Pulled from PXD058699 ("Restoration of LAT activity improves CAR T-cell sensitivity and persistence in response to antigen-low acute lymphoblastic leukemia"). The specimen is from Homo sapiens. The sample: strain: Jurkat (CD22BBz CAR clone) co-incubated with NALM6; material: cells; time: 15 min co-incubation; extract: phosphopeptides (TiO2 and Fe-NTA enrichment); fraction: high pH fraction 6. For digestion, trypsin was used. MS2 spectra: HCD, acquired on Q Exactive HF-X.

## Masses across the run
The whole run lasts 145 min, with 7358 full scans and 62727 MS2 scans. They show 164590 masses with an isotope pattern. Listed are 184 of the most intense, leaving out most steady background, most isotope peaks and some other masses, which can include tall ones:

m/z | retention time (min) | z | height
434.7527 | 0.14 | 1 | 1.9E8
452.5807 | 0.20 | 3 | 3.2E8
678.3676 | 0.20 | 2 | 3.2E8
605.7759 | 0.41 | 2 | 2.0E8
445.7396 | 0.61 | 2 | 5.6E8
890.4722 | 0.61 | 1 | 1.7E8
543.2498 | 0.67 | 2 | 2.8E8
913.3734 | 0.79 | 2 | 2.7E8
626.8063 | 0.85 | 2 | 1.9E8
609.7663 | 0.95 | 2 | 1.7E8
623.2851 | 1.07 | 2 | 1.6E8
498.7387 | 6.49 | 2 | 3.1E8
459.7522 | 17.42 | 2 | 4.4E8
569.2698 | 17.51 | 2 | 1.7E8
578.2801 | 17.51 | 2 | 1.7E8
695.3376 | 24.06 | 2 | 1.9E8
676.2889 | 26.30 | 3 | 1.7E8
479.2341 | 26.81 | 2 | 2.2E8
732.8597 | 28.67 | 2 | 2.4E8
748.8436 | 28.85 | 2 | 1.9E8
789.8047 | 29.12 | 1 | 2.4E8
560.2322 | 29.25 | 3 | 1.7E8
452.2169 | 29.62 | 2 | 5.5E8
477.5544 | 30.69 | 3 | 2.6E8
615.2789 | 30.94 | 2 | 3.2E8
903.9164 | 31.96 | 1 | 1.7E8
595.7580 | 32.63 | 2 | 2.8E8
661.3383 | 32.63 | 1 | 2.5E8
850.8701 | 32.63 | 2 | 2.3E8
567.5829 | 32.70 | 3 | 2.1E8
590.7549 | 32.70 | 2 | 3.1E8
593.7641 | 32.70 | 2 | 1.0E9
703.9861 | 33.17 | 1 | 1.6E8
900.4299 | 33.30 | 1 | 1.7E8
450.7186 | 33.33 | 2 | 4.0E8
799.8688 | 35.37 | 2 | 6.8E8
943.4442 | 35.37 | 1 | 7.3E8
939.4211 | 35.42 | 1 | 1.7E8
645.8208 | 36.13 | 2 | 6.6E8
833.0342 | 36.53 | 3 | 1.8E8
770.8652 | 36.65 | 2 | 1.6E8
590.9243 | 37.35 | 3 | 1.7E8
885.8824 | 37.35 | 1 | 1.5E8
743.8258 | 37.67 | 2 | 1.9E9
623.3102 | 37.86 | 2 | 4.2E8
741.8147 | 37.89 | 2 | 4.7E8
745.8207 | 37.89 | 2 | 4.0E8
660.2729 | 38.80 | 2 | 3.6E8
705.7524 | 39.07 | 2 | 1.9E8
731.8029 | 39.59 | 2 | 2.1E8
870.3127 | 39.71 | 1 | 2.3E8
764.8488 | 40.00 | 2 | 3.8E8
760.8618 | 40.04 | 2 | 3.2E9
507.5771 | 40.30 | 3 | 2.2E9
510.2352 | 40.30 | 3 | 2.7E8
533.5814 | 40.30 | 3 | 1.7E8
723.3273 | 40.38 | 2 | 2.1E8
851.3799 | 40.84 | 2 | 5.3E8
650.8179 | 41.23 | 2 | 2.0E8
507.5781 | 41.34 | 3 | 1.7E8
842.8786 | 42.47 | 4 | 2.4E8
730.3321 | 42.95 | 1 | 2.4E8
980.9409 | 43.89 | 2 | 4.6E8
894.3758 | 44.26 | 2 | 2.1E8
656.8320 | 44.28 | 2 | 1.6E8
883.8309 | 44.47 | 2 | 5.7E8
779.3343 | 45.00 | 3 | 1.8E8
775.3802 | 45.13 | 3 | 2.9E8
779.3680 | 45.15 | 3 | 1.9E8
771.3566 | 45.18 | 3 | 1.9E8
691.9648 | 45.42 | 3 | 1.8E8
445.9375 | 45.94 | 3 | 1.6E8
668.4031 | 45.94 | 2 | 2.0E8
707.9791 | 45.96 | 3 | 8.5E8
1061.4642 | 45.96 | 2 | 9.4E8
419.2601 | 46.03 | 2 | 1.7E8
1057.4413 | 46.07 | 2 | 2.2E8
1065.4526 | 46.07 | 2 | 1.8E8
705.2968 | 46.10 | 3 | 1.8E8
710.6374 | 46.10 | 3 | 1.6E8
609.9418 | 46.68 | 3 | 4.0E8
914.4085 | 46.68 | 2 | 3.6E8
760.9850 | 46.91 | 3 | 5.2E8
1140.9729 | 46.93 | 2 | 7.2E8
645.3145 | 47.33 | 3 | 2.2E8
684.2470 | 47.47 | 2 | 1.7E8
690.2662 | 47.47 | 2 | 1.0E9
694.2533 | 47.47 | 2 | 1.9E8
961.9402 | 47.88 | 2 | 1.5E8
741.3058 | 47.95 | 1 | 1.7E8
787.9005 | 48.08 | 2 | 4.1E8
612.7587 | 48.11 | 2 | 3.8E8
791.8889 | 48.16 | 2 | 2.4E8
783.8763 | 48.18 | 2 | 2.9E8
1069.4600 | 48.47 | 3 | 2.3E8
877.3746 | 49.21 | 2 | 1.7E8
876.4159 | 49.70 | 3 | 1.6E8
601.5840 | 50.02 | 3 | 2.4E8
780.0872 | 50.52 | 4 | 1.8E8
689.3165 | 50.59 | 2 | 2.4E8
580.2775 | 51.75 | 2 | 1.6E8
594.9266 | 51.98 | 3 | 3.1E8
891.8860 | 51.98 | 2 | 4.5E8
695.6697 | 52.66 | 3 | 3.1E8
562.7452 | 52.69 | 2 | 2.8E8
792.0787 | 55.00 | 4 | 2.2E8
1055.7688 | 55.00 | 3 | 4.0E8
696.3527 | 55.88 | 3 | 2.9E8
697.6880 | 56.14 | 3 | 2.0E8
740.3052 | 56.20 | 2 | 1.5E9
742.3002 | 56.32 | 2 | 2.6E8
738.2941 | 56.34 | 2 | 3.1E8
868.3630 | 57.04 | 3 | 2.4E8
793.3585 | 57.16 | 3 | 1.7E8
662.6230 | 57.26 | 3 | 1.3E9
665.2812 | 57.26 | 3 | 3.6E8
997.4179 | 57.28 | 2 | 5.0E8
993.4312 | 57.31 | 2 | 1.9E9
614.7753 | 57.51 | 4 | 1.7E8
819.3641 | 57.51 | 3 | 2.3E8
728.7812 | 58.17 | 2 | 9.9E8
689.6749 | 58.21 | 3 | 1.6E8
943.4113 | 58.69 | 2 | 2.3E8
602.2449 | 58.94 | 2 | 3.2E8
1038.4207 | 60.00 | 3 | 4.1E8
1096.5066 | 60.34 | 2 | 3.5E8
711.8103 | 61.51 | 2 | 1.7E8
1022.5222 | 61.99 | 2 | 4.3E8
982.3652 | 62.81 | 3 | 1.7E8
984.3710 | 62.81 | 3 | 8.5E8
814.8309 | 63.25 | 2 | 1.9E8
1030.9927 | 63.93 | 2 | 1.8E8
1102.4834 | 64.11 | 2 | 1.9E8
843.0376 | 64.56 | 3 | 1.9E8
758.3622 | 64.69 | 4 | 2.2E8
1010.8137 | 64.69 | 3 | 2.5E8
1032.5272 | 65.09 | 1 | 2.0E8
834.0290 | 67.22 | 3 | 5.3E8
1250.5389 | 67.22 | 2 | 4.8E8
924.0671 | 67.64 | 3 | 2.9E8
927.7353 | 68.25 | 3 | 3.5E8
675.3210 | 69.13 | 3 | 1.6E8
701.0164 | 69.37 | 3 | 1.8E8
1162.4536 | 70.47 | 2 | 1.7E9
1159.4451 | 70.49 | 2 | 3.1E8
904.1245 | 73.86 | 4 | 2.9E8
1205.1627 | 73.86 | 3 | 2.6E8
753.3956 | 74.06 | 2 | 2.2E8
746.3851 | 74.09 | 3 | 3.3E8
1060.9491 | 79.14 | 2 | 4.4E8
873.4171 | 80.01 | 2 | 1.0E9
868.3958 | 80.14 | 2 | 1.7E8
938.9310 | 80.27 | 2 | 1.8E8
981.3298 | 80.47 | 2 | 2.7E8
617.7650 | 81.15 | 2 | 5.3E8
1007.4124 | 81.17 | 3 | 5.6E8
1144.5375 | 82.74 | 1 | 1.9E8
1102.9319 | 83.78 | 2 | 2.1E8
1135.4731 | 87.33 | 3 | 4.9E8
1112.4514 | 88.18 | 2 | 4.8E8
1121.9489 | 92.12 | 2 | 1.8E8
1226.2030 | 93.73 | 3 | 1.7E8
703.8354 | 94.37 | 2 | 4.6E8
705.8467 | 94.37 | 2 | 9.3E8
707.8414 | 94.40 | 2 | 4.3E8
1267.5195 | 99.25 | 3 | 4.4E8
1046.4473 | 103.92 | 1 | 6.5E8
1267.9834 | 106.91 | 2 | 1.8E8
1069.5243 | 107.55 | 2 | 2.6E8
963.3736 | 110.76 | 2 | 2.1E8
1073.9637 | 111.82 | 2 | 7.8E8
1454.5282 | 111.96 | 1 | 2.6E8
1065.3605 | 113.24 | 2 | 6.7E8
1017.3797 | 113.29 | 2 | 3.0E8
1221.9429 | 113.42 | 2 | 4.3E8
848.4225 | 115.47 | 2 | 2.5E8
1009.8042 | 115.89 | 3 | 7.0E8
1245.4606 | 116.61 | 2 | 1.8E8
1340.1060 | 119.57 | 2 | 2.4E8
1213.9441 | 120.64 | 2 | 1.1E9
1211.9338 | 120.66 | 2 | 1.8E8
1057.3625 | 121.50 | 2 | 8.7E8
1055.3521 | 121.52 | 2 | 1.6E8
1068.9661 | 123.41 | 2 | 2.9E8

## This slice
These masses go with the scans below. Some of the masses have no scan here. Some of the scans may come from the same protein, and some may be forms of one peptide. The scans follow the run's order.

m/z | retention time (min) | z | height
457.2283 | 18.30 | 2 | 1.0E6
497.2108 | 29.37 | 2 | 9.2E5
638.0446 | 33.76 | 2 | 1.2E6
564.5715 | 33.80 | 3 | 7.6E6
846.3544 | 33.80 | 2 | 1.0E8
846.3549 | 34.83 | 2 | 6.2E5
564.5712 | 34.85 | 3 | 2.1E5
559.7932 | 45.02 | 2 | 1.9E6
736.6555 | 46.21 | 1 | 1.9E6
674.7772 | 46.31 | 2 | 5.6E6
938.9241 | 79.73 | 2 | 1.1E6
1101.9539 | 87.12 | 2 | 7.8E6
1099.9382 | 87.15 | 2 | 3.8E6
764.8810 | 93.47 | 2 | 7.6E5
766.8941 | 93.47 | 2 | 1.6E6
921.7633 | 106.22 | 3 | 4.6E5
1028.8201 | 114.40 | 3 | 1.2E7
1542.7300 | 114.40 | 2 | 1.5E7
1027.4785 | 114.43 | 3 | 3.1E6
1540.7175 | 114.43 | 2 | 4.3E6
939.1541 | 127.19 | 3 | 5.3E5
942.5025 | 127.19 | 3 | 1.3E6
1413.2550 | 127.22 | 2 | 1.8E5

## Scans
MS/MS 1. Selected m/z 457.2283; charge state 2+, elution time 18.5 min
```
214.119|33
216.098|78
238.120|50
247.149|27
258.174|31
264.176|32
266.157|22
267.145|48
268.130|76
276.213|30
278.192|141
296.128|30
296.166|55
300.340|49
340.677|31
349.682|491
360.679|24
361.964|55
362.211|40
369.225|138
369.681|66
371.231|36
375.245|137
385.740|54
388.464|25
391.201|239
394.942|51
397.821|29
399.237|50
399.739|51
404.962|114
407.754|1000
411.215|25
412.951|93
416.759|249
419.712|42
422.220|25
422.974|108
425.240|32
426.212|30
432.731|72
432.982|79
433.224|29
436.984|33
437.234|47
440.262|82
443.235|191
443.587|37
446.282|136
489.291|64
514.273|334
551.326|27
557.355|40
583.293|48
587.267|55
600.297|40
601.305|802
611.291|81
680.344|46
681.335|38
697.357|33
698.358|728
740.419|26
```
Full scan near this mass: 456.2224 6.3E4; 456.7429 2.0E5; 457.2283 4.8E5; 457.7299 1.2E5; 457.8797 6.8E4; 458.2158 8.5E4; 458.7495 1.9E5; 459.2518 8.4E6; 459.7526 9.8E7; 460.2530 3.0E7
Candidates, best first:
1. GGTPSAFDR[Label:13C(6)], 0.99
Fragment annotation:
- 216.098: b3
- 296.166: y2
- 340.677: y6-H2O^2
- 349.682: y6^2
- 391.201: y7-H2O^2
- 419.712: y8-H2O^2
- 426.212: y3-NH3
- 443.235: y3
- 514.273: y4
- 583.293: y5-H2O
- 601.305: y5
- 680.344: y6-H2O
- 681.335: y6-NH3
- 698.358: y6

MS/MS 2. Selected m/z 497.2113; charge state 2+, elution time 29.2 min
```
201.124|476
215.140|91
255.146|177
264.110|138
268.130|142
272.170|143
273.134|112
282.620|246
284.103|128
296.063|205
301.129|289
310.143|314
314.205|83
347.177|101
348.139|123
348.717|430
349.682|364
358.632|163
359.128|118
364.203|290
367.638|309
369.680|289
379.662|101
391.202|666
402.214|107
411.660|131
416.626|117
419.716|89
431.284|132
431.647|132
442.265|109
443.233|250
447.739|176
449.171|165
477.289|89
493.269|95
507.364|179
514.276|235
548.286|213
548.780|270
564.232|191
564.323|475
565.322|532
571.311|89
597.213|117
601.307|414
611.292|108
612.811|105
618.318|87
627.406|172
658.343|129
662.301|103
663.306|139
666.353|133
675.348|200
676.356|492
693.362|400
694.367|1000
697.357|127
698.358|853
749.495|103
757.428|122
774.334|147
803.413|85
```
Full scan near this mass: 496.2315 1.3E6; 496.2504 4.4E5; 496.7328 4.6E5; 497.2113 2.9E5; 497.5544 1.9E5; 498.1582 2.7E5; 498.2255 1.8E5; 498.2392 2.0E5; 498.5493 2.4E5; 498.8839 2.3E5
Compared with scan 1, the neutral mass is about 79.97 Da heavier. The peaks in common include that scan's y3, y4, y5, y6 and y6^2. Moved by the same mass: scan 1's b3 to 296.063.
Candidates, best first:
1. GGT[Phospho]PSAFDR[Label:13C(6)], 0.99
Fragment annotation:
- 296.063: b3
- 349.682: y6^2
- 391.202: y7-H3PO4^2
- 419.716: y8-H3PO4^2
- 443.233: y3
- 514.276: y4
- 601.307: y5
- 698.358: y6

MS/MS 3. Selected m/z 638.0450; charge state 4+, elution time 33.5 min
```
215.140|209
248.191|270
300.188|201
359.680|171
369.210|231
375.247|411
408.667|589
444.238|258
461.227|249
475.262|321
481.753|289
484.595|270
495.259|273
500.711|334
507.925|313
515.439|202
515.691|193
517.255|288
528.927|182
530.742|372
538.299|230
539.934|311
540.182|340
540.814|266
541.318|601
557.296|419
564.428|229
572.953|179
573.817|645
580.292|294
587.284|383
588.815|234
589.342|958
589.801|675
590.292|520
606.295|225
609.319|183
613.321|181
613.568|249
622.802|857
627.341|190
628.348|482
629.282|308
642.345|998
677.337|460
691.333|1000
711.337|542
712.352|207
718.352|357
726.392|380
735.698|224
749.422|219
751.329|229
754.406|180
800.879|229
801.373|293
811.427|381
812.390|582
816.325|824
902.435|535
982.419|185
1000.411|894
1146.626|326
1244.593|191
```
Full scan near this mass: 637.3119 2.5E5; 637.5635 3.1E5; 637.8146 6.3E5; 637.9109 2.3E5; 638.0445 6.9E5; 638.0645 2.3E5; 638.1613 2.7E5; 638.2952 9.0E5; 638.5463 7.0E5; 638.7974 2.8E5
Candidates, best first:
1. R[Label:13C(6)]HS[Phospho]ASNLHALAHPAPSPGS[Phospho]C[Carbamidomethyl]SPK[Label:2H(4)], 0.35
2. R[Label:13C(6)]HS[Phospho]ASNLHALAHPAPSPGSC[Carbamidomethyl]S[Phospho]PK[Label:2H(4)], 0.30
3. R[Label:13C(6)]HSAS[Phospho]NLHALAHPAPSPGS[Phospho]C[Carbamidomethyl]SPK[Label:2H(4)], 0.20
4. R[Label:13C(6)]HSAS[Phospho]NLHALAHPAPSPGSC[Carbamidomethyl]S[Phospho]PK[Label:2H(4)], 0.15
The site of the modification is ambiguous.
Fragment annotation, assuming the first:
- 248.191: y2
- 300.188: b2
- 359.680: y7-H3PO4^2
- 369.210: b3-H3PO4
- 408.667: y7^2
- 461.227: b12^3
- 481.753: b9-H3PO4^2
- 495.259: y4
- 500.711: y9^2
- 517.255: b14^3
- 530.742: b9^2
- 538.299: b10-H3PO4^2
- 573.817: b11-H3PO4^2
- 587.284: b10^2
- 622.802: b11^2
- 642.345: b12-H3PO4^2
- 691.333: b12^2
- 718.352: y7-H3PO4
- 726.392: b14-H3PO4^2
- 754.406: b7-H3PO4
- 816.325: y7
- 902.435: y9-H3PO4
- 1000.411: y9
- 1146.626: b11-H3PO4
- 1244.593: b11

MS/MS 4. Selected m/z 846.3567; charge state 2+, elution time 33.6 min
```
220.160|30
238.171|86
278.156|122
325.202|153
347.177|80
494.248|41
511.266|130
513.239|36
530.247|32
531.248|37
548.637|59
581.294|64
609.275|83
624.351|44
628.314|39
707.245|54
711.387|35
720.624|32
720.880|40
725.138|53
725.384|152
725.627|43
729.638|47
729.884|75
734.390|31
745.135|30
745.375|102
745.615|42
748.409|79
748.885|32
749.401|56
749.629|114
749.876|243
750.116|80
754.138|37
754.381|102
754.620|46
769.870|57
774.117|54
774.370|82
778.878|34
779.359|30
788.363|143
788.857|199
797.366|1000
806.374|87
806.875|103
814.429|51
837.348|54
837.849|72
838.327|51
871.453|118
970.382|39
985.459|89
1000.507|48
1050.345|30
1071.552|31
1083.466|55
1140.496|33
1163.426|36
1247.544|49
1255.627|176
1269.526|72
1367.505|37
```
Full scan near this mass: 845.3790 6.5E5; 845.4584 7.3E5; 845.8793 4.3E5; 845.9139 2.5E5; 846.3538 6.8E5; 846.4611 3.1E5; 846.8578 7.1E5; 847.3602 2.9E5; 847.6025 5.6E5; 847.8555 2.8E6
Candidates, best first:
1. R[Label:13C(6)]DS[Phospho]FDNC[Carbamidomethyl]SLGESSK[Label:2H(4)], 0.99
Fragment annotation:
- 220.160: y2-H2O
- 238.171: y2
- 278.156: b2
- 325.202: y3
- 347.177: b3-H3PO4
- 494.248: b4-H3PO4
- 511.266: y5
- 609.275: b5-H3PO4
- 624.351: y6
- 707.245: b5
- 711.387: y7
- 797.366: parent-H3PO4^2
- 837.348: parent-H2O^2
- 837.849: parent-H2O^2 isotope
- 970.382: b8-H3PO4
- 985.459: y9
- 1050.345: b8-H2O
- 1083.466: b9-H3PO4
- 1163.426: b9-H2O
- 1247.544: y11
- 1269.526: b11-H3PO4
- 1367.505: b11

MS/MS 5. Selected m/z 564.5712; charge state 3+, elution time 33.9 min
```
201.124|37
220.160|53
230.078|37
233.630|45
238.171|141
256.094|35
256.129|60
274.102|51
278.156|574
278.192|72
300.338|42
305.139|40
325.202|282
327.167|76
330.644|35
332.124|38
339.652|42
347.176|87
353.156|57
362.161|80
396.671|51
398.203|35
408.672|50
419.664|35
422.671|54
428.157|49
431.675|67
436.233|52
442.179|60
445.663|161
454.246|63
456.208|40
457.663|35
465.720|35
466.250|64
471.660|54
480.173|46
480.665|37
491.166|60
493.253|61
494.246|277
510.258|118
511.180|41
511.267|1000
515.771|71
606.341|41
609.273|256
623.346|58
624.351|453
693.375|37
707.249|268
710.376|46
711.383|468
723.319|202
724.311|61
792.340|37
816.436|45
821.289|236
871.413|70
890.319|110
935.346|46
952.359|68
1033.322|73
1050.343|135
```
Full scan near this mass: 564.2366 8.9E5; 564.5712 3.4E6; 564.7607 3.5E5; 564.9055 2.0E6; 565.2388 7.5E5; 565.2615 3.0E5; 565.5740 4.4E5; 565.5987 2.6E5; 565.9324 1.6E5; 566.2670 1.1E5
Same neutral mass as scan 4, in a different charge state and at about the same time. Shared peaks include that scan's b2, b5, y2, y3, y5, y6 and y7.
Candidates, best first:
1. R[Label:13C(6)]DS[Phospho]FDNC[Carbamidomethyl]SLGESSK[Label:2H(4)], 0.99
Fragment annotation:
- 201.124: int. SL
- 220.160: y2-H2O
- 230.078: int. DN
- 238.171: y2
- 256.094: int. GES-H2O
- 274.102: int. GES
- 278.156: b2
- 305.139: b5-H3PO4^2
- 325.202: y3
- 347.176: b3-H3PO4
- 362.161: b6-H3PO4^2
- 436.233: y4-H2O
- 442.179: b7-H3PO4^2
- 454.246: y4
- 491.166: b7^2
- 493.253: y5-H2O
- 494.246: b4-H3PO4
- 511.267: y5
- 606.341: y6-H2O
- 609.273: b5-H3PO4
- 624.351: y6
- 693.375: y7-H2O
- 707.249: b5
- 711.383: y7
- 723.319: b6-H3PO4
- 821.289: b6
- 871.413: y8
- 1050.343: b8-H2O

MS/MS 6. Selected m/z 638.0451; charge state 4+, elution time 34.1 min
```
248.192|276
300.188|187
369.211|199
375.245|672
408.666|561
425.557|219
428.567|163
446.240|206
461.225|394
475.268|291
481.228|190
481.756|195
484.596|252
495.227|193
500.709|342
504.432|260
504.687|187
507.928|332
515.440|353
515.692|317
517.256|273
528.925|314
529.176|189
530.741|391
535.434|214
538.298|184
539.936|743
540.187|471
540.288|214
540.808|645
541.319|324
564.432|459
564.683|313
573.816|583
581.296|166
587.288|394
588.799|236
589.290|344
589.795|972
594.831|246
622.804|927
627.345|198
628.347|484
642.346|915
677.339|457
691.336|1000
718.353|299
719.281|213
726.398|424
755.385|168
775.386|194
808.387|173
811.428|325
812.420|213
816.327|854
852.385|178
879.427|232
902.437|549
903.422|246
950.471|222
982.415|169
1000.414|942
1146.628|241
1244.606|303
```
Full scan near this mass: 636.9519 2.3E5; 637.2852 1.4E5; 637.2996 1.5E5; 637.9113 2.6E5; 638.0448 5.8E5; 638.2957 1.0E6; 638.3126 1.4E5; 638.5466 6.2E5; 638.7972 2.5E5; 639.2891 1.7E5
Candidates, best first:
1. R[Label:13C(6)]HS[Phospho]ASNLHALAHPAPSPGSC[Carbamidomethyl]S[Phospho]PK[Label:2H(4)], 0.55
2. R[Label:13C(6)]HSAS[Phospho]NLHALAHPAPSPGSC[Carbamidomethyl]S[Phospho]PK[Label:2H(4)], 0.30
3. R[Label:13C(6)]HS[Phospho]ASNLHALAHPAPSPGS[Phospho]C[Carbamidomethyl]SPK[Label:2H(4)], 0.05
The site of the modification is ambiguous.
Fragment annotation, assuming the first:
- 248.192: y2
- 300.188: b2
- 369.211: b3-H3PO4
- 408.666: y7^2
- 446.240: b8-H3PO4^2
- 461.225: b12^3
- 481.756: b9-H3PO4^2
- 495.227: b8^2
- 500.709: y9^2
- 517.256: b14^3
- 530.741: b9^2
- 538.298: b10-H3PO4^2
- 573.816: b11-H3PO4^2
- 587.288: b10^2
- 622.804: b11^2
- 642.346: b12-H3PO4^2
- 691.336: b12^2
- 718.353: y7-H3PO4
- 719.281: y6
- 726.398: b14-H3PO4^2
- 775.386: b14^2
- 816.327: y7
- 852.385: b7
- 902.437: y9-H3PO4
- 982.415: y9-H2O
- 1000.414: y9
- 1146.628: b11-H3PO4
- 1244.606: b11

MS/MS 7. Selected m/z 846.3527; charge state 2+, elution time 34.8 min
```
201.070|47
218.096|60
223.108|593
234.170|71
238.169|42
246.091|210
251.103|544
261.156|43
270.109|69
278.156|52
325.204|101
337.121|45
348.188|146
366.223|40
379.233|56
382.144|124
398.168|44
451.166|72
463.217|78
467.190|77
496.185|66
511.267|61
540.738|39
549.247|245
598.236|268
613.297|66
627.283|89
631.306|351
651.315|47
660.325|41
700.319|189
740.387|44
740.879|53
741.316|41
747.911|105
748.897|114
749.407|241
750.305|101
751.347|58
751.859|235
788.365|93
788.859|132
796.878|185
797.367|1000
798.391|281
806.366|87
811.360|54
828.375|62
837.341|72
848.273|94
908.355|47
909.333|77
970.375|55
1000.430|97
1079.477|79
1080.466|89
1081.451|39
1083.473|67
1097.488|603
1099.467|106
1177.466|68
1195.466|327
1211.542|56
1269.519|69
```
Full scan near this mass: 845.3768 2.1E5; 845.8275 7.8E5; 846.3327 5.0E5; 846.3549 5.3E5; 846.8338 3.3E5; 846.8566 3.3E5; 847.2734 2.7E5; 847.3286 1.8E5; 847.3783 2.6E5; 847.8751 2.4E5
Same neutral mass as scan 5, in a different charge state. A modification may sit on another residue here, which would move the fragments between the two sites. The peaks in common include that scan's b2, y2, y3 and y5.
Candidates, best first:
1. R[Label:13C(6)]DSFDNC[Carbamidomethyl]S[Phospho]LGESSK[Label:2H(4)], 0.85
Fragment annotation:
- 238.169: y2
- 278.156: b2
- 325.204: y3
- 467.190: y8-H2O^2
- 511.267: y5
- 627.283: b5
- 797.367: parent-H3PO4^2
- 837.341: parent-H2O^2
- 970.375: b8-H3PO4
- 1083.473: b9-H3PO4
- 1269.519: b11-H3PO4

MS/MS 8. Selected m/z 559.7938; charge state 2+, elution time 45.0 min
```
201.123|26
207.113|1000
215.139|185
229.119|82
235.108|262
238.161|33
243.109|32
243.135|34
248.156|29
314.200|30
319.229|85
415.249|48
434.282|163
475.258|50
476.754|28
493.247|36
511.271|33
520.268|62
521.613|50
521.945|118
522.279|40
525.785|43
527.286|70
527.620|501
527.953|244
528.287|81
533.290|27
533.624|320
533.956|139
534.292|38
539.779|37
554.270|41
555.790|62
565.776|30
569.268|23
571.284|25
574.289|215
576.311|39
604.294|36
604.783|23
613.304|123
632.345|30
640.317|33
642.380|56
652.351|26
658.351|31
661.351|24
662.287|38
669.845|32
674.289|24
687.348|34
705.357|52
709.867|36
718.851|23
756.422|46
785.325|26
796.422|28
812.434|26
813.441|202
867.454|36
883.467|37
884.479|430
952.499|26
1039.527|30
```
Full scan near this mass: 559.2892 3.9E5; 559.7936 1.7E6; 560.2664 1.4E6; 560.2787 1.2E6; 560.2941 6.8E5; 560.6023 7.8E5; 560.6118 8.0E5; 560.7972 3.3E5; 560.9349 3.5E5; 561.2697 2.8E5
Candidates, best first:
1. SFAGNLNTYK[Label:2H(4)], 0.99
Fragment annotation:
- 207.113: a2
- 235.108: b2
- 243.109: int. AGN
- 314.200: y2
- 415.249: y3
- 642.380: y5
- 756.422: y6
- 796.422: y7-NH3
- 813.441: y7
- 867.454: y8-NH3
- 884.479: y8

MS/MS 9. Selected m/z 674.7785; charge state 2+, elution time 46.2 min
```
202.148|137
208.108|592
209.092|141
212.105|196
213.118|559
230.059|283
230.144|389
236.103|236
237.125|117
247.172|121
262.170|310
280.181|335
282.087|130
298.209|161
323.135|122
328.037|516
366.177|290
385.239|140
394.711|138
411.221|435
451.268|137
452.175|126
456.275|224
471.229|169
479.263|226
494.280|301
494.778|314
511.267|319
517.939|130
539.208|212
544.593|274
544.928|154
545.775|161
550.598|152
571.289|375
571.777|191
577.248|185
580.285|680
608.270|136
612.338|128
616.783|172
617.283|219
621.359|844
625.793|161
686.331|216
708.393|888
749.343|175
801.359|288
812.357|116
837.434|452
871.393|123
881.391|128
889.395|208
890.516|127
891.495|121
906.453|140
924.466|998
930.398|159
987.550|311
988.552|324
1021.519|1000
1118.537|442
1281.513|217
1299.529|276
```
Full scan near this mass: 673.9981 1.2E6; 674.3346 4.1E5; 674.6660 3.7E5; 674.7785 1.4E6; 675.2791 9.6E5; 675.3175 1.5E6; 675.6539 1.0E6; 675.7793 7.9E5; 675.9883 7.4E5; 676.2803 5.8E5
Candidates, best first:
1. C[Carbamidomethyl]S[Phospho]PSESPLMEK[Label:2H(4)], 0.99
Fragment annotation:
- 230.059: b2-H3PO4
- 262.170: y2-H2O
- 280.181: y2
- 328.037: b2
- 411.221: y3
- 471.229: int. PLME
- 511.267: y9^2
- 545.775: y10-H3PO4^2
- 621.359: y5
- 625.793: parent-H3PO4^2
- 708.393: y6
- 837.434: y7
- 906.453: y8-H2O
- 924.466: y8
- 1021.519: y9

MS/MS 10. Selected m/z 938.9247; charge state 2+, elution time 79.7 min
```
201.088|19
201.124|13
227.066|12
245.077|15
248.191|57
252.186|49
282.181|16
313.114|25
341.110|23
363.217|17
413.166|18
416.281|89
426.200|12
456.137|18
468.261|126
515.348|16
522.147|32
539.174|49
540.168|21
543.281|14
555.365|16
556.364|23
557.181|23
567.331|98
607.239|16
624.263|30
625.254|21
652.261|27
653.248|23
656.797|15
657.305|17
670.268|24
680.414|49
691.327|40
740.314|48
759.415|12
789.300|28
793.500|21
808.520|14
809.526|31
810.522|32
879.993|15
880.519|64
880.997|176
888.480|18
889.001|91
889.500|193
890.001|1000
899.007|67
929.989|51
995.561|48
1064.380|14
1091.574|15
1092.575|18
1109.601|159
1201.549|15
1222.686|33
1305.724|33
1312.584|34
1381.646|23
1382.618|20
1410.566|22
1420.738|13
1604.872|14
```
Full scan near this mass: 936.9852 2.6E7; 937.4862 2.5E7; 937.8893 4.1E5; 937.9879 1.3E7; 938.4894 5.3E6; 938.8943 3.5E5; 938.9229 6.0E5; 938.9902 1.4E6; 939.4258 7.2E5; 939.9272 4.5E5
Candidates, best first:
1. EDNDT[Phospho]INDSLIVSETK[Label:2H(4)], 0.99
Fragment annotation:
- 227.066: b2-H2O
- 245.077: b2
- 252.186: y2
- 341.110: b3-H2O
- 363.217: y3-H2O
- 456.137: b4-H2O
- 468.261: y4
- 557.181: b5-H3PO4
- 567.331: y5
- 670.268: b6-H3PO4
- 680.414: y6
- 793.500: y7
- 995.561: y9
- 1092.575: y10-NH3
- 1109.601: y10
- 1222.686: y11
- 1305.724: y12-H3PO4
- 1420.738: y13-H3PO4

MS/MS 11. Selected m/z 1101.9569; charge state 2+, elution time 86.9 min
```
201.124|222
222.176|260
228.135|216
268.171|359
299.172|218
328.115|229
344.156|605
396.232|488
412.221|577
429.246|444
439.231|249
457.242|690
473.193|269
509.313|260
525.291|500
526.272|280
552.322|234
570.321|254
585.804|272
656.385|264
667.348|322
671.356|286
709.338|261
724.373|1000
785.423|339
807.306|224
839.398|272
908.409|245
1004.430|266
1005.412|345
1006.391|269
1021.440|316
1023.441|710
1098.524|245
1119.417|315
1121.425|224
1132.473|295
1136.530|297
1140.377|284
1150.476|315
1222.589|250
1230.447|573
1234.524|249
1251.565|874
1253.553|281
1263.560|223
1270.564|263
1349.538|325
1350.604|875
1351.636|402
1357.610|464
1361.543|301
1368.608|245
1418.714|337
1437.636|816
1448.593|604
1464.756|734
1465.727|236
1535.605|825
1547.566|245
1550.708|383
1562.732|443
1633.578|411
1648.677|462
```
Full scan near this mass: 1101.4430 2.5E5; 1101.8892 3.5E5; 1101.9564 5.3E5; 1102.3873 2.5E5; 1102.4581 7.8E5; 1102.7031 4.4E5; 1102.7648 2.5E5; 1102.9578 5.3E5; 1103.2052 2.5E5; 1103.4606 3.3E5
Candidates, best first:
1. ASQGLLSSIENS[Phospho]ES[Phospho]DSSEAK[Label:2H(4)], 0.55
2. ASQGLLSSIENS[Phospho]ESDSS[Phospho]EAK[Label:2H(4)], 0.15
3. ASQGLLSSIENS[Phospho]ESDS[Phospho]SEAK[Label:2H(4)], 0.15
The site of the modification is ambiguous.
Fragment annotation, assuming the first:
- 222.176: y2
- 299.172: int. QGL
- 344.156: b4
- 429.246: a5
- 439.231: b5-H2O
- 457.242: b5
- 525.291: y5
- 552.322: b6-H2O
- 570.321: b6
- 709.338: y7-H3PO4
- 807.306: y7
- 1119.417: y10-H3PO4
- 1361.543: y12-H3PO4
- 1448.593: y13-H3PO4
- 1535.605: y14-H3PO4
- 1633.578: y14
- 1648.677: y15-H3PO4

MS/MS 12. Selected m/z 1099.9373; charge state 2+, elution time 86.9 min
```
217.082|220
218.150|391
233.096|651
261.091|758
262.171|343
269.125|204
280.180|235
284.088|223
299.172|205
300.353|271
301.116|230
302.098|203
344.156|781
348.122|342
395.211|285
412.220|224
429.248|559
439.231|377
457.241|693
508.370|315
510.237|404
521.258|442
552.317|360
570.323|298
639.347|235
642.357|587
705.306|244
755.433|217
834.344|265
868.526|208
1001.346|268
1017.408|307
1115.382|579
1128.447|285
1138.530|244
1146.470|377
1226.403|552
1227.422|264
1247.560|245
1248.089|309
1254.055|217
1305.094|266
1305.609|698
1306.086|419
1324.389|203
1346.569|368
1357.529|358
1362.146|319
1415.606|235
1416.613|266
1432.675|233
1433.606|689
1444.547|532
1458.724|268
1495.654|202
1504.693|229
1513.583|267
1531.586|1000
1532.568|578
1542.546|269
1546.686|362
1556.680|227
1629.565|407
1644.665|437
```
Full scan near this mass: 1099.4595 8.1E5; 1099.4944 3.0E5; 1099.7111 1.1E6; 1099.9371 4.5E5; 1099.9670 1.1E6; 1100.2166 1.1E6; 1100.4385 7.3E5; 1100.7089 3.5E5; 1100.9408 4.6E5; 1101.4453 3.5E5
Candidates, best first:
1. ASQGLLSSIENS[Phospho]ES[Phospho]DSSEAK, 0.85
Fragment annotation:
- 218.150: y2
- 269.125: b3-H2O
- 299.172: int. QGL
- 344.156: b4
- 429.248: a5
- 439.231: b5-H2O
- 457.241: b5
- 521.258: y5
- 552.317: b6-H2O
- 570.323: b6
- 639.347: b7-H2O
- 705.306: y7-H3PO4
- 834.344: y8-H3PO4
- 1001.346: y9-H3PO4
- 1115.382: y10-H3PO4
- 1324.389: y11-H2O
- 1357.529: y12-H3PO4
- 1444.547: y13-H3PO4
- 1531.586: y14-H3PO4
- 1542.546: y13
- 1629.565: y14
- 1644.665: y15-H3PO4

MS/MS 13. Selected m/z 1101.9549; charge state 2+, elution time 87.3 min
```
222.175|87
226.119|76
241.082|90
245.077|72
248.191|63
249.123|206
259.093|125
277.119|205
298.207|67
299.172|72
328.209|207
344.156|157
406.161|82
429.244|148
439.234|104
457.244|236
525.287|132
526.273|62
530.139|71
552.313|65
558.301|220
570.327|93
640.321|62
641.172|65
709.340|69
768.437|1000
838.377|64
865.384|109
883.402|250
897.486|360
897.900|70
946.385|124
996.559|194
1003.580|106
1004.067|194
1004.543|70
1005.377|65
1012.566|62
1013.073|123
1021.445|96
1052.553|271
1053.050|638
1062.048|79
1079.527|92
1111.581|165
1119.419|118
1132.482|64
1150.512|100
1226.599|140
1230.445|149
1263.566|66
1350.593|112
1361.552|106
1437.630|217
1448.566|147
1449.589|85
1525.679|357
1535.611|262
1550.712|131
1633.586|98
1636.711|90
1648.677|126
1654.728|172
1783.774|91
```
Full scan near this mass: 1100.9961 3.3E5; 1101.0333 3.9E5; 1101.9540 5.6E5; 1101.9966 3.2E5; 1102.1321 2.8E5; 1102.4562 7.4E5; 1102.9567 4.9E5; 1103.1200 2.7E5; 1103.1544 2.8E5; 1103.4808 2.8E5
Compared with scan 12, this peptide measures about 4.04 Da heavier. Recurring here: that scan's b4, b5 and b6. Shifted by that mass: scan 12's y5 to 525.287, y14 to 1633.586.
Candidates, best first:
1. ASQGLLSSIENS[Phospho]ES[Phospho]DSSEAK[Label:2H(4)], 0.95
Fragment annotation:
- 222.175: y2
- 299.172: int. QGL
- 344.156: b4
- 429.244: a5
- 439.234: b5-H2O
- 457.244: b5
- 525.287: y5
- 552.313: b6-H2O
- 570.327: b6
- 640.321: y6
- 709.340: y7-H3PO4
- 838.377: y8-H3PO4
- 1005.377: y9-H3PO4
- 1119.419: y10-H3PO4
- 1361.552: y12-H3PO4
- 1448.566: y13-H3PO4
- 1535.611: y14-H3PO4
- 1633.586: y14
- 1648.677: y15-H3PO4

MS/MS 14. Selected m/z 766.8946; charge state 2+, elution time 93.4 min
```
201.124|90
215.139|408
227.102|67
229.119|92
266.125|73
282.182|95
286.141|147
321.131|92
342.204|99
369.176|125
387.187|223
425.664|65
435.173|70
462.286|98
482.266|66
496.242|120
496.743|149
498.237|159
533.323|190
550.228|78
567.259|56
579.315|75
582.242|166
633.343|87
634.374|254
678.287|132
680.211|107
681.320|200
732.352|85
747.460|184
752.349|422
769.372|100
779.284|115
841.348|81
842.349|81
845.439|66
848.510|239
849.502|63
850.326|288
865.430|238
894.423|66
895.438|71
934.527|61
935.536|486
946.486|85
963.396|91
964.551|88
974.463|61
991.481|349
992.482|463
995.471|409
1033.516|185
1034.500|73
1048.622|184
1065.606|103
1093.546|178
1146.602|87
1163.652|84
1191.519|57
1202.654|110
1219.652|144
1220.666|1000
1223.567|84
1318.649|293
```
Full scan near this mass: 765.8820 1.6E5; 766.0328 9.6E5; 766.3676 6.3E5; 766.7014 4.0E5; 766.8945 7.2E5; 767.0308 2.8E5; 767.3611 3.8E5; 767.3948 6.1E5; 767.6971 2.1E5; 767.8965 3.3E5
Candidates, best first:
1. TIGDLSTLTAS[Phospho]EIK[Label:2H(4)], 0.98
Fragment annotation:
- 201.124: int. LS
- 215.139: b2
- 229.119: int. DL
- 286.141: int. IGD
- 369.176: b4-H2O
- 387.187: b4
- 462.286: y4-H3PO4
- 482.266: b5-H2O
- 533.323: y5-H3PO4
- 634.374: y6-H3PO4
- 732.352: y6
- 747.460: y7-H3PO4
- 845.439: y7
- 848.510: y8-H3PO4
- 935.536: y9-H3PO4
- 946.486: y8
- 1033.516: y9
- 1048.622: y10-H3PO4
- 1146.602: y10
- 1163.652: y11-H3PO4
- 1220.666: y12-H3PO4
- 1318.649: y12

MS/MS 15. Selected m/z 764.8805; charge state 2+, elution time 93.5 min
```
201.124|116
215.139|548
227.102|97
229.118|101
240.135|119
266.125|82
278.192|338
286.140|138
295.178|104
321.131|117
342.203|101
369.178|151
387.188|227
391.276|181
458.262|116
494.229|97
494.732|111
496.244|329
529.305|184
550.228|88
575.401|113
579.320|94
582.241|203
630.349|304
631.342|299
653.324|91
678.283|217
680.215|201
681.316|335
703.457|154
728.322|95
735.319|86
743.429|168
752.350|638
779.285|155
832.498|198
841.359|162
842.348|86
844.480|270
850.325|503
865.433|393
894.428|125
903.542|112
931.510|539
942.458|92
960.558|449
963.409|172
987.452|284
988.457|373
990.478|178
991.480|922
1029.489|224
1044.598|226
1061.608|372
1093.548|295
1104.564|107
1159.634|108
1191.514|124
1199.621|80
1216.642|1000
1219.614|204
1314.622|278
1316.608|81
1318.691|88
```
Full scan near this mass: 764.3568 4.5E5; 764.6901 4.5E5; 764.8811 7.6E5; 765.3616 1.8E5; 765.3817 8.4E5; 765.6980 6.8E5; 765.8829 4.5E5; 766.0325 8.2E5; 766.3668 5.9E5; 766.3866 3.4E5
Relative to scan 14, this peptide measures about 4.03 Da lighter. Recurring here: that scan's b2 and b4. Moved by the same mass: scan 14's y6 to 728.322, y8 to 942.458, y9 to 1029.489, y12 to 1314.622.
Candidates, best first:
1. TIGDLSTLTAS[Phospho]EIK, 0.95
Fragment annotation:
- 215.139: b2
- 286.140: int. IGD
- 369.178: b4-H2O
- 387.188: b4
- 458.262: y4-H3PO4
- 630.349: y6-H3PO4
- 728.322: y6
- 743.429: y7-H3PO4
- 844.480: y8-H3PO4
- 931.510: y9-H3PO4
- 942.458: y8
- 1029.489: y9
- 1044.598: y10-H3PO4
- 1216.642: y12-H3PO4
- 1314.622: y12

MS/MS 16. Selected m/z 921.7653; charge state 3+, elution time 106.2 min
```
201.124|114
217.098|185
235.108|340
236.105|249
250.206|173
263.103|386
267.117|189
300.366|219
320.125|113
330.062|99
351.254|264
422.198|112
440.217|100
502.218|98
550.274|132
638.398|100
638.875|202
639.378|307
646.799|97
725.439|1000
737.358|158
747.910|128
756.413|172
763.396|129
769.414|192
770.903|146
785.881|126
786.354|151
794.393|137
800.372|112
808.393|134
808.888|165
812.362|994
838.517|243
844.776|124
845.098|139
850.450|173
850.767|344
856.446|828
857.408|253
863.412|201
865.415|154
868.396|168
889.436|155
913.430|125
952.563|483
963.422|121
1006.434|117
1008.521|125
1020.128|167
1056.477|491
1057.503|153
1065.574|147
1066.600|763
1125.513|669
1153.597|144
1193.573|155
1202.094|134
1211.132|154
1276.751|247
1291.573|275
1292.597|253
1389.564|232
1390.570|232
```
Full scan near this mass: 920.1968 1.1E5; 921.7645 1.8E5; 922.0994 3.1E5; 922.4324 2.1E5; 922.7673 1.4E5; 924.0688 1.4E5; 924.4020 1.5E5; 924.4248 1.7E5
Candidates, best first:
1. FDGSENR[Label:13C(6)]PFS[Phospho]PS[Phospho]PLNNISSTVTVK[Label:2H(4)], 0.99
Fragment annotation:
- 201.124: int. IS
- 235.108: a2
- 250.206: y2
- 263.103: b2
- 320.125: b3
- 351.254: y3
- 638.398: y6
- 638.875: y12^2
- 639.378: y12^2 isotope
- 725.439: y7
- 770.903: y14^2
- 812.362: b7
- 838.517: y8
- 952.563: y9
- 1008.521: y18-H3PO4^2
- 1056.477: b9
- 1066.600: y10
- 1125.513: b10-H3PO4
- 1202.094: y22-H3PO4^2
- 1276.751: y12
- 1389.564: b12-H3PO4
- 1390.570: b12-H3PO4 isotope

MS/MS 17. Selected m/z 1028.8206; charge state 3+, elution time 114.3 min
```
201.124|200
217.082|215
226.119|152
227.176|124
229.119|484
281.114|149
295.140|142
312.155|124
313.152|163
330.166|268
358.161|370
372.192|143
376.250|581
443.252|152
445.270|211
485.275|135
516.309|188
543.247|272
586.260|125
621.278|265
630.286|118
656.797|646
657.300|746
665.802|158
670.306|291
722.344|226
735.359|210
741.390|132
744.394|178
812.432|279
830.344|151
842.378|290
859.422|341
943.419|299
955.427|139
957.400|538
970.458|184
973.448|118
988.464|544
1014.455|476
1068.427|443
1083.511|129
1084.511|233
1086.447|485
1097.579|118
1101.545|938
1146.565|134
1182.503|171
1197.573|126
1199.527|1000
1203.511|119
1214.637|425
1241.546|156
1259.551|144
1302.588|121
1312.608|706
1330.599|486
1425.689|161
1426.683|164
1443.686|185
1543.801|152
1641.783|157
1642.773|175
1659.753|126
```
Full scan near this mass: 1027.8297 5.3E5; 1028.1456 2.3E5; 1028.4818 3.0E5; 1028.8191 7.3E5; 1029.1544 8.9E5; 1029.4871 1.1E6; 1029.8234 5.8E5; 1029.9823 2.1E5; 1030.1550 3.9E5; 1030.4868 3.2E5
Candidates, best first:
1. VEEPSQC[Carbamidomethyl]LASGTAISELIIEDNNAS[Phospho]PQK[Label:2H(4)], 0.99
Fragment annotation:
- 201.124: a2
- 217.082: int. SE
- 226.119: int. PQ
- 227.176: int. LI
- 229.119: b2
- 295.140: int. PSQ-H2O
- 313.152: int. PSQ
- 330.166: a3
- 358.161: b3
- 376.250: y3
- 443.252: int. ISEL
- 445.270: y4-H3PO4
- 516.309: y5-H3PO4
- 543.247: y4
- 657.300: int. PSQC[Carbamidomethyl]LA
- 670.306: b6
- 744.394: y7-H3PO4
- 830.344: b7
- 842.378: y7
- 859.422: y8-H3PO4
- 943.419: b8
- 957.400: y8
- 988.464: y9-H3PO4
- 1014.455: b9
- 1068.427: y9-H2O
- 1086.447: y9
- 1101.545: y10-H3PO4
- 1182.503: y10-NH3
- 1199.527: y10
- 1214.637: y11-H3PO4
- 1241.546: b12-H2O
- 1259.551: b12
- 1312.608: y11
- 1330.599: b13
- 1425.689: y12
- 1426.683: y12 isotope
- 1443.686: b14
- 1543.801: y14-H3PO4
- 1641.783: y14
- 1642.773: y14 isotope
- 1659.753: b16

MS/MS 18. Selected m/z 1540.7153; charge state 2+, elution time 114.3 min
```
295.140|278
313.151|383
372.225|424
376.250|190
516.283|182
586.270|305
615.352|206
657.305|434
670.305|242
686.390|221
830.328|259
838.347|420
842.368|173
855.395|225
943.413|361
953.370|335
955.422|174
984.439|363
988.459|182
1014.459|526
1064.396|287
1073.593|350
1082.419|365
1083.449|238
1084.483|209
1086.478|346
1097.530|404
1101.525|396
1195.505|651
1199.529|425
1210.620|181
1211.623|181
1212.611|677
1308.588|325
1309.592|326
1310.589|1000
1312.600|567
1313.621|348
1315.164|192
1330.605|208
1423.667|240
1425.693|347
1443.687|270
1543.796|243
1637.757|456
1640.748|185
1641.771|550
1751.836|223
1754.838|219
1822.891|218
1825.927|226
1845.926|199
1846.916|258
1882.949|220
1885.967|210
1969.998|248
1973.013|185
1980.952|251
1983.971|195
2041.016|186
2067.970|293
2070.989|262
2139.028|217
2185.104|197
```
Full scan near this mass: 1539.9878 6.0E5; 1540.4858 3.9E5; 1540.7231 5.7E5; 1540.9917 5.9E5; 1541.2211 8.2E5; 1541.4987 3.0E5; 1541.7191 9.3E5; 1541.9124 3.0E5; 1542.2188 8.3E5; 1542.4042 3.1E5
Against scan 17, this peptide measures about 4.02 Da lighter. Recurring here: that scan's b6, b7, b8, b9, b13 and b14. Shifted by that mass: scan 17's y3 to 372.225, y7 to 838.347, y8 to 953.370, y9 to 1082.419, y10 to 1195.505.
Candidates, best first:
1. VEEPSQC[Carbamidomethyl]LASGTAISELIIEDNNAS[Phospho]PQK, 0.90
Fragment annotation:
- 295.140: int. PSQ-H2O
- 313.151: int. PSQ
- 372.225: y3
- 586.270: int. PSQC[Carbamidomethyl]L
- 657.305: int. PSQC[Carbamidomethyl]LA
- 670.305: b6
- 830.328: b7
- 838.347: y7
- 855.395: y8-H3PO4
- 943.413: b8
- 953.370: y8
- 984.439: y9-H3PO4
- 1014.459: b9
- 1064.396: y9-H2O
- 1082.419: y9
- 1097.530: y10-H3PO4
- 1195.505: y10
- 1210.620: y11-H3PO4
- 1211.623: y11-H3PO4 isotope
- 1308.588: y11
- 1309.592: y11 isotope
- 1312.600: b13-H2O
- 1313.621: y24^2
- 1330.605: b13
- 1425.693: b14-H2O
- 1443.687: b14
- 1637.757: y14
- 1641.771: b16-H2O
- 1754.838: b17-H2O

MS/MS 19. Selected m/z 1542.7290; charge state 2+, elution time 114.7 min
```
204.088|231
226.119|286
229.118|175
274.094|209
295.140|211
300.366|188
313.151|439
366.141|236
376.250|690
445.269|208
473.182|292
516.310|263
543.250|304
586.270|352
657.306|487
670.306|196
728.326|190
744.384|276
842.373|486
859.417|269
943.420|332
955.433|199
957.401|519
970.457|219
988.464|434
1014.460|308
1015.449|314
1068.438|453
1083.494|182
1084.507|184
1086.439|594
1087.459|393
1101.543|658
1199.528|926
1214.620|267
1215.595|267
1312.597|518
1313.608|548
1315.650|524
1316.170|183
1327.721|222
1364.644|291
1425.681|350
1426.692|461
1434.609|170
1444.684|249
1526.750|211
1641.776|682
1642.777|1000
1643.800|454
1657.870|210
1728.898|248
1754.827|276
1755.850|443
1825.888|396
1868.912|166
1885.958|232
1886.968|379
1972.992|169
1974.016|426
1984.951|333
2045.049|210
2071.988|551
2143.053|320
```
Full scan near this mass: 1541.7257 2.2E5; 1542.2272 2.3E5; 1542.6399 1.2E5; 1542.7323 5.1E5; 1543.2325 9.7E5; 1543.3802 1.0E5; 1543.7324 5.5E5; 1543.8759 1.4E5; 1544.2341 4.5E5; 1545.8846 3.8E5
The same neutral mass as scan 17, at another charge and at about the same time. Recurring here: that scan's y3, y4, y7, y8, y9, y10, y12 and y14.
Candidates, best first:
1. VEEPSQC[Carbamidomethyl]LASGTAISELIIEDNNAS[Phospho]PQK[Label:2H(4)], 0.99
Fragment annotation:
- 226.119: int. PQ
- 229.118: b2
- 295.140: int. PSQ-H2O
- 313.151: int. PSQ
- 376.250: y3
- 445.269: y4-H3PO4
- 473.182: int. PSQC[Carbamidomethyl]
- 516.310: y5-H3PO4
- 543.250: y4
- 586.270: int. PSQC[Carbamidomethyl]L
- 657.306: int. PSQC[Carbamidomethyl]LA
- 670.306: b6
- 728.326: y6
- 842.373: y7
- 859.417: y8-H3PO4
- 943.420: b8
- 957.401: y8
- 988.464: y9-H3PO4
- 1014.460: b9
- 1068.438: y9-H2O
- 1086.439: y9
- 1101.543: y10-H3PO4
- 1199.528: y10
- 1327.721: y12-H3PO4
- 1425.681: y12
- 1426.692: y12 isotope
- 1641.776: y14
- 1642.777: y14 isotope
- 1825.888: y16
- 1868.912: b18-NH3

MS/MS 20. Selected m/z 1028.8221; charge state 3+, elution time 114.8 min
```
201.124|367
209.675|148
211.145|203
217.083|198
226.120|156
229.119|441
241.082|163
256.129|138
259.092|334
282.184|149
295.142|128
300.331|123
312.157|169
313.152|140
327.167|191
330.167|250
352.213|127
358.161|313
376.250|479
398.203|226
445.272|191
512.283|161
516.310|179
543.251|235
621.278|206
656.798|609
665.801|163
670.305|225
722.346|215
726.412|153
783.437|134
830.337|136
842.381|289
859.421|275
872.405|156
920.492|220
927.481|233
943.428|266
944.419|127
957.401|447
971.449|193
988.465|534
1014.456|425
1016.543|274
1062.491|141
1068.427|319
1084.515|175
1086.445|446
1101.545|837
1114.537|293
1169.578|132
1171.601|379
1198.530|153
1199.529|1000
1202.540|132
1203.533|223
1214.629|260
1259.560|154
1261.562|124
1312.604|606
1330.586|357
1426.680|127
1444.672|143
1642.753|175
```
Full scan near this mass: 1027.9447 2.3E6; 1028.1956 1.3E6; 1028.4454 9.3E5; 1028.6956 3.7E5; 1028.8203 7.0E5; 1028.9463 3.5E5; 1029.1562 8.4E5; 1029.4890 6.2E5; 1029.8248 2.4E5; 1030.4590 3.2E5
Same neutral mass as scan 19, in a different charge state and at about the same time. The peaks in common include that scan's b8, b9, y3, y4, y7, y8, y9 and y10.
Candidates, best first:
1. VEEPSQC[Carbamidomethyl]LASGTAISELIIEDNNAS[Phospho]PQK[Label:2H(4)], 0.99
Fragment annotation:
- 201.124: a2
- 217.083: int. SE
- 226.120: int. PQ
- 229.119: b2
- 241.082: int. EE-H2O
- 259.092: int. EE
- 295.142: int. PSQ-H2O
- 313.152: int. PSQ
- 330.167: a3
- 358.161: b3
- 376.250: y3
- 445.272: y4-H3PO4
- 516.310: y5-H3PO4
- 543.251: y4
- 670.305: b6
- 830.337: b7
- 842.381: y7
- 859.421: y8-H3PO4
- 943.428: b8
- 957.401: y8
- 988.465: y9-H3PO4
- 1014.456: b9
- 1068.427: y9-H2O
- 1086.445: y9
- 1101.545: y10-H3PO4
- 1199.529: y10
- 1214.629: y11-H3PO4
- 1259.560: b12
- 1312.604: y11
- 1330.586: b13

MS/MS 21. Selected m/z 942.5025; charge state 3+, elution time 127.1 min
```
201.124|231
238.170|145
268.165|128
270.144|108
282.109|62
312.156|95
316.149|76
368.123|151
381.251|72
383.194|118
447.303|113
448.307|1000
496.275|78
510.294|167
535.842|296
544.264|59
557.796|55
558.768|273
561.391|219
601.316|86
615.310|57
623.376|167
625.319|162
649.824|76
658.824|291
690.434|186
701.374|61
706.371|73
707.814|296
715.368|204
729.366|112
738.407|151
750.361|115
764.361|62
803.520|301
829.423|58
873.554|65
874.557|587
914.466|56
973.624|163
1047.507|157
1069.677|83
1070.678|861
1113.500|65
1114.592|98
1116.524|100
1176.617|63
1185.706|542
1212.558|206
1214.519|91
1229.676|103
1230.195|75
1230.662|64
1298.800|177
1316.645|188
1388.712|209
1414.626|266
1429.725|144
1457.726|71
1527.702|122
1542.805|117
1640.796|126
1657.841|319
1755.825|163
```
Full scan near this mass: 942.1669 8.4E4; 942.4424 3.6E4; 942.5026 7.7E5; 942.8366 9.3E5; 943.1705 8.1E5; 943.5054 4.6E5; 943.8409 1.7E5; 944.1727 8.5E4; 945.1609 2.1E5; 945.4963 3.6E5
Candidates, best first:
1. SLS[Phospho]PDEER[Label:13C(6)]LVSDIIDPVALEIPLSK[Label:2H(4)], 0.95
Fragment annotation:
- 201.124: b2
- 238.170: y2
- 268.165: int. PVA
- 270.144: b3-H3PO4
- 312.156: int. DPV
- 316.149: int. SDI
- 368.123: b3
- 381.251: int. PVAL
- 383.194: int. DPVA
- 448.307: y4
- 510.294: int. PVALE
- 535.842: y10^2
- 557.796: b10-H3PO4^2
- 561.391: y5
- 601.316: b11-H3PO4^2
- 623.376: int. PVALEI
- 658.824: b12-H3PO4^2
- 690.434: y6
- 707.814: b12^2
- 715.368: b13-H3PO4^2
- 764.361: b13^2
- 803.520: y7
- 829.423: b15-H3PO4^2
- 874.557: y8
- 973.624: y9
- 1070.678: y10
- 1113.500: b9
- 1114.592: b10-H3PO4
- 1185.706: y11
- 1212.558: b10
- 1229.676: y22^2
- 1298.800: y12
- 1316.645: b12-H3PO4
- 1414.626: b12
- 1429.725: b13-H3PO4
- 1527.702: b13
- 1542.805: b14-H3PO4
- 1640.796: b14
- 1657.841: b15-H3PO4
- 1755.825: b15

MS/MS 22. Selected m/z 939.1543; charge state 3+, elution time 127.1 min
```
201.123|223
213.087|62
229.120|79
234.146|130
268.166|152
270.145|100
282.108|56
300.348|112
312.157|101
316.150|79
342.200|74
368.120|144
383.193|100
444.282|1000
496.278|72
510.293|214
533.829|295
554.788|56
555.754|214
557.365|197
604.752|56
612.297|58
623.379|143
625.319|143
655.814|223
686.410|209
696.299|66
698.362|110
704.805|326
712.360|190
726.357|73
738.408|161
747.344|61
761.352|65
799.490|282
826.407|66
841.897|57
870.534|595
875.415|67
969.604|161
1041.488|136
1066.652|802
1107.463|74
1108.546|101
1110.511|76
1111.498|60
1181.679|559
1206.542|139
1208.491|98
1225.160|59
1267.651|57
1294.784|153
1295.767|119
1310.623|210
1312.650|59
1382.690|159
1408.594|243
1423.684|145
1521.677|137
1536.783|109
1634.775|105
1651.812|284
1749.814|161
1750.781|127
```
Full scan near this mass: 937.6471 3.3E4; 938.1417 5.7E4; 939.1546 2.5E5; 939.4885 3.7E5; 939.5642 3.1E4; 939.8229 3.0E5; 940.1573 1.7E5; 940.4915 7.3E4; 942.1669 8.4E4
Candidates, best first:
1. SLS[Phospho]PDEERLVSDIIDPVALEIPLSK, 0.95
Fragment annotation:
- 201.123: b2
- 213.087: int. PD
- 229.120: int. DI
- 234.146: y2
- 268.166: int. PVA
- 270.145: b3-H3PO4
- 312.157: int. DPV
- 316.150: int. SDI
- 342.200: int. DII
- 368.120: b3
- 383.193: int. DPVA
- 444.282: y4
- 510.293: int. PVALE
- 533.829: y10^2
- 554.788: b10-H3PO4^2
- 557.365: y5
- 623.379: int. PVALEI
- 655.814: b12-H3PO4^2
- 686.410: y6
- 696.299: b12-NH3^2
- 704.805: b12^2
- 712.360: b13-H3PO4^2
- 761.352: b13^2
- 799.490: y7
- 826.407: b15-H3PO4^2
- 870.534: y8
- 875.415: b15^2
- 969.604: y9
- 1066.652: y10
- 1107.463: b9
- 1108.546: b10-H3PO4
- 1181.679: y11
- 1206.542: b10
- 1294.784: y12
- 1310.623: b12-H3PO4
- 1408.594: b12
- 1423.684: b13-H3PO4
- 1521.677: b13
- 1536.783: b14-H3PO4
- 1634.775: b14
- 1651.812: b15-H3PO4
- 1749.814: b15

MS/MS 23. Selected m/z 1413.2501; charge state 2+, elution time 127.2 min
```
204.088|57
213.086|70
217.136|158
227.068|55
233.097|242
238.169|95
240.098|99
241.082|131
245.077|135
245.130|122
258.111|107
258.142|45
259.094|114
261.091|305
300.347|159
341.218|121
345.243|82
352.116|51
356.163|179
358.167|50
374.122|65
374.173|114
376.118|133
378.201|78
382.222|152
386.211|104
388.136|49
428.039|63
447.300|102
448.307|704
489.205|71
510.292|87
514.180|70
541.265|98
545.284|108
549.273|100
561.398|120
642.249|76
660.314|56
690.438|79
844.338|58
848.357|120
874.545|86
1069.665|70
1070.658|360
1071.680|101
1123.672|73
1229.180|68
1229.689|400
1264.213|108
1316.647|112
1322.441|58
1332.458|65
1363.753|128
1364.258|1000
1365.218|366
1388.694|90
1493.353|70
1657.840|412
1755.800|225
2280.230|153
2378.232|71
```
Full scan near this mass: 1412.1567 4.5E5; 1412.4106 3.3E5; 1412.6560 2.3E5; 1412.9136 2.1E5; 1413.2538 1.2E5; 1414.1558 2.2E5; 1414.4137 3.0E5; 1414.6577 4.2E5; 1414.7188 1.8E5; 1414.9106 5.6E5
Same neutral mass as scan 21, at another charge and at about the same time. A modification may sit on another residue here, which would move the fragments between the two sites. Shared peaks include scan 21's b15, y2, y4, y5, y6, y8, y10 and y22^2.
Candidates, best first:
1. S[Phospho]LSPDEER[Label:13C(6)]LVSDIIDPVALEIPLSK[Label:2H(4)], 0.80
2. SLS[Phospho]PDEER[Label:13C(6)]LVSDIIDPVALEIPLSK[Label:2H(4)], 0.10
The site of the modification is ambiguous.
Fragment annotation, assuming the first:
- 213.086: int. PD
- 227.068: int. DE-H2O
- 238.169: y2
- 241.082: int. EE-H2O
- 245.077: int. DE
- 259.094: int. EE
- 448.307: y4
- 510.292: int. PVALE
- 561.398: y5
- 690.438: y6
- 874.545: y8
- 1070.658: y10
- 1229.689: y22^2
- 1264.213: y23-H2O^2
- 1316.647: b12-H3PO4
- 1364.258: parent-H3PO4^2
- 1657.840: b15-H3PO4
- 1755.800: b15
- 2280.230: b21-H3PO4

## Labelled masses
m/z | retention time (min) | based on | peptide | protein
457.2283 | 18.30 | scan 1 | GGTPSAFDR[Label:13C(6)] | PFKP (or a close relative)
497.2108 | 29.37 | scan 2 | GGT[Phospho]PSAFDR[Label:13C(6)] | PFKP (or a close relative)
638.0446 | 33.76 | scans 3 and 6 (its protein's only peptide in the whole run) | R[Label:13C(6)]HS[Phospho]ASNLHALAHPAPSPGSC[Carbamidomethyl]S[Phospho]PK[Label:2H(4)] (site uncertain) | ZFP36L2 (rests on one peptide)
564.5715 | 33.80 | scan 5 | R[Label:13C(6)]DS[Phospho]FDNC[Carbamidomethyl]SLGESSK[Label:2H(4)] | RIF1
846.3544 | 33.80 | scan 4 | R[Label:13C(6)]DS[Phospho]FDNC[Carbamidomethyl]SLGESSK[Label:2H(4)] | RIF1
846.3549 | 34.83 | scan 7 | R[Label:13C(6)]DSFDNC[Carbamidomethyl]S[Phospho]LGESSK[Label:2H(4)] | RIF1
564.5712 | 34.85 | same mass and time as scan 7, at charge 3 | R[Label:13C(6)]DSFDNC[Carbamidomethyl]S[Phospho]LGESSK[Label:2H(4)] | RIF1
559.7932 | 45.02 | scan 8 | SFAGNLNTYK[Label:2H(4)] | PFKP
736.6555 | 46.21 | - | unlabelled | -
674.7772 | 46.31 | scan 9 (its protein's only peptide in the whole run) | C[Carbamidomethyl]S[Phospho]PSESPLMEK[Label:2H(4)] | SLC20A1 (rests on one peptide)
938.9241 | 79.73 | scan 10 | EDNDT[Phospho]INDSLIVSETK[Label:2H(4)] | RIF1
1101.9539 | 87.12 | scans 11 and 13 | ASQGLLSSIENS[Phospho]ES[Phospho]DSSEAK[Label:2H(4)] | RIF1
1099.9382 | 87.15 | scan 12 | ASQGLLSSIENS[Phospho]ES[Phospho]DSSEAK | RIF1
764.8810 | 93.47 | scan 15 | TIGDLSTLTAS[Phospho]EIK | RIF1
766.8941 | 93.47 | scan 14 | TIGDLSTLTAS[Phospho]EIK[Label:2H(4)] | RIF1
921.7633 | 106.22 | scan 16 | FDGSENR[Label:13C(6)]PFS[Phospho]PS[Phospho]PLNNISSTVTVK[Label:2H(4)] | RIF1
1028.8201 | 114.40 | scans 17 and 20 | VEEPSQC[Carbamidomethyl]LASGTAISELIIEDNNAS[Phospho]PQK[Label:2H(4)] | RIF1
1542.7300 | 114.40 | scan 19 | VEEPSQC[Carbamidomethyl]LASGTAISELIIEDNNAS[Phospho]PQK[Label:2H(4)] | RIF1
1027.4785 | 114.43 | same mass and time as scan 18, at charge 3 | VEEPSQC[Carbamidomethyl]LASGTAISELIIEDNNAS[Phospho]PQK | RIF1
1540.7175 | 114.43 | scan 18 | VEEPSQC[Carbamidomethyl]LASGTAISELIIEDNNAS[Phospho]PQK | RIF1
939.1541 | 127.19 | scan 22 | SLS[Phospho]PDEERLVSDIIDPVALEIPLSK | RIF1
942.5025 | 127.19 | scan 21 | SLS[Phospho]PDEER[Label:13C(6)]LVSDIIDPVALEIPLSK[Label:2H(4)] | RIF1
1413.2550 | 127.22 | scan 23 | S[Phospho]LSPDEER[Label:13C(6)]LVSDIIDPVALEIPLSK[Label:2H(4)] (site uncertain) | RIF1

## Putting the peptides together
- Scans 1, 2 and 8: 2 peptides of ATP-dependent 6-phosphofructokinase, platelet type (PFKP, Q01813). These scans cover residues 311-319 and 386-395 of its 784 residues. 1 of the peptides could also come from a close relative.
- Scans 4, 5, 7, 10, 11, 12, 13, 14, 15, 16, 17, 18, 19, 20, 21, 22 and 23: 7 peptides of Telomere-associated protein RIF1 (RIF1, Q5UIP0). These scans cover residues 1227-1250, 1541-1560, 1686-1699, 1802-1817, 2120-2147, 2329-2342 and 2391-2415 of its 2472 residues.